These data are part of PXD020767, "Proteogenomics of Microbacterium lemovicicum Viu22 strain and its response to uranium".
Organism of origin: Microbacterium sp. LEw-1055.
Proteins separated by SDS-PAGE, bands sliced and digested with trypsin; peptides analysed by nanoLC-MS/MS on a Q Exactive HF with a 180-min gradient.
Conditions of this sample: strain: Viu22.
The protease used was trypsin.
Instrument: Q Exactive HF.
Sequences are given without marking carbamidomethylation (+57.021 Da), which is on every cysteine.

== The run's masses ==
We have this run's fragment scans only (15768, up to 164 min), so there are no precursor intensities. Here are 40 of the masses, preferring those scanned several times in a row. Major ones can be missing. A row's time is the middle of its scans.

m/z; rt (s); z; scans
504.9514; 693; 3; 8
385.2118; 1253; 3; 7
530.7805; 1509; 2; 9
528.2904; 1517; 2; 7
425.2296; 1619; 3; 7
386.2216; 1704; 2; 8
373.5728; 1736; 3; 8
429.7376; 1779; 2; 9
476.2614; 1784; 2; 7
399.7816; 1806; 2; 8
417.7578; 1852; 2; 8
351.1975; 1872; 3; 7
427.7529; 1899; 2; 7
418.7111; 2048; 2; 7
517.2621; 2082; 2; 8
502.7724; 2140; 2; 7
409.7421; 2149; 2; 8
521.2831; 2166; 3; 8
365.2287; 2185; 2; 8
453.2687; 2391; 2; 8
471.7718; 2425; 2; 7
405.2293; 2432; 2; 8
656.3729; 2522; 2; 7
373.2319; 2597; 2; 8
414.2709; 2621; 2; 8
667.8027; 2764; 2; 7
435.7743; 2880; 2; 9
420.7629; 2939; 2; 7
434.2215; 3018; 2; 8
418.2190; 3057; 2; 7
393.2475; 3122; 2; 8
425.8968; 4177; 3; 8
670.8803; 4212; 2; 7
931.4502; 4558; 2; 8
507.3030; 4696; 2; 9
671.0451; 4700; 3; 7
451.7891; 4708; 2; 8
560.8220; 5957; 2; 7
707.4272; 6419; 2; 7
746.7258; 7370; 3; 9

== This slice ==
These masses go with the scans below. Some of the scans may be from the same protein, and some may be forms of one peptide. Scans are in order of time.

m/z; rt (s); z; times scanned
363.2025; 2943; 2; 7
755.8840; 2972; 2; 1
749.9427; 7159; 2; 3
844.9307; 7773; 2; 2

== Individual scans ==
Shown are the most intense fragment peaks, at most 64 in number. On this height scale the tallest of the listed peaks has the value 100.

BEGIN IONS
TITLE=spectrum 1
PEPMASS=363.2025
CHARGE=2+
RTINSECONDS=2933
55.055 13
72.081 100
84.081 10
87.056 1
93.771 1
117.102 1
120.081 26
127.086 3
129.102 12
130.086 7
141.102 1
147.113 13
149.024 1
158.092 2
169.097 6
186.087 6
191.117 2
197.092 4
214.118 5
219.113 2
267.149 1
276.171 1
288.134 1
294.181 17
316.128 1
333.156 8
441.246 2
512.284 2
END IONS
Marked peaks: none made
First choice: not identified

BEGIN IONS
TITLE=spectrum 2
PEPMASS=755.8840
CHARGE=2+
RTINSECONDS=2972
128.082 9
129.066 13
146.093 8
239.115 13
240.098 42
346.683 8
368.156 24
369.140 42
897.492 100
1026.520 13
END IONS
Marked peaks: 897.492 [y10]; 1026.520 [y11]; 239.115 [b2-H2O]; 240.098 [b2-NH3]; 368.156 [b3-H2O]; 369.140 [b3-NH3]
First choice: QQEVEPGLGNGGLGR - possible, 60%

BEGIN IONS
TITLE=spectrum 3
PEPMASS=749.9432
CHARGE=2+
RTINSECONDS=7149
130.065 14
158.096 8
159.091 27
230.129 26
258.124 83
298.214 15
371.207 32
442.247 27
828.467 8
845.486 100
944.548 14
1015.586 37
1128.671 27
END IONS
Marked peaks: 845.486 [y7]; 944.548 [y8]; 1015.586 [y9]; 1128.671 [y10]; 258.124 [b2]; 371.207 [b3]; 828.467 [y7-NH3]; 230.129 [a2]; 298.214 [internal AIL]; 159.091 [imm(W)]
First choice: WAILAVPPVLYTR - probable, 90%

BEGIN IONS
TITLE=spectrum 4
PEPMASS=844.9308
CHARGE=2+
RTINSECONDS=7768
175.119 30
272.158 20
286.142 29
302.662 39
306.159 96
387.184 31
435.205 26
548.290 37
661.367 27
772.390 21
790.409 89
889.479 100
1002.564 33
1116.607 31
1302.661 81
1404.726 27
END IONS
Marked peaks: 175.119 [y1]; 306.159 [y2]; 435.205 [y3]; 548.290 [y4]; 661.367 [y5]; 790.409 [y6]; 889.479 [y7]; 1002.564 [y8]; 1116.607 [y9]; 1302.661 [y11]; 286.142 [b3]; 387.184 [b4]; 772.390 [y6-H2O]; 272.158 [internal GLT]
First choice: DGLTGENLVELLEMR - confident, 99%

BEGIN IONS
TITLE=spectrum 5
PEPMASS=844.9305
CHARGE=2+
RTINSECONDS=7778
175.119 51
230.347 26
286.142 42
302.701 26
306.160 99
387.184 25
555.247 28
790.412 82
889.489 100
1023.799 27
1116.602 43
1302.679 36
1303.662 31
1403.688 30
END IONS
The same precursor as scan 4 and at about the same time. Recurring here: that scan's b3, b4, y1, y2, y6, y7, y9 and y11.
Marked peaks: 175.119 [y1]; 306.160 [y2]; 790.412 [y6]; 889.489 [y7]; 1116.602 [y9]; 1302.679 [y11]; 286.142 [b3]; 387.184 [b4]; 555.247 [b6-H2O]
First choice: DGLTGENLVELLEMR - confident, 99%

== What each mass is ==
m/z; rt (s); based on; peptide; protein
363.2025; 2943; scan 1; not assigned; -
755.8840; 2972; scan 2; QQEVEPGLGNGGLGR (uncertain); -
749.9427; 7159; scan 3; WAILAVPPVLYTR; -
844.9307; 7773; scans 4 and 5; DGLTGENLVELLEMR; rpsD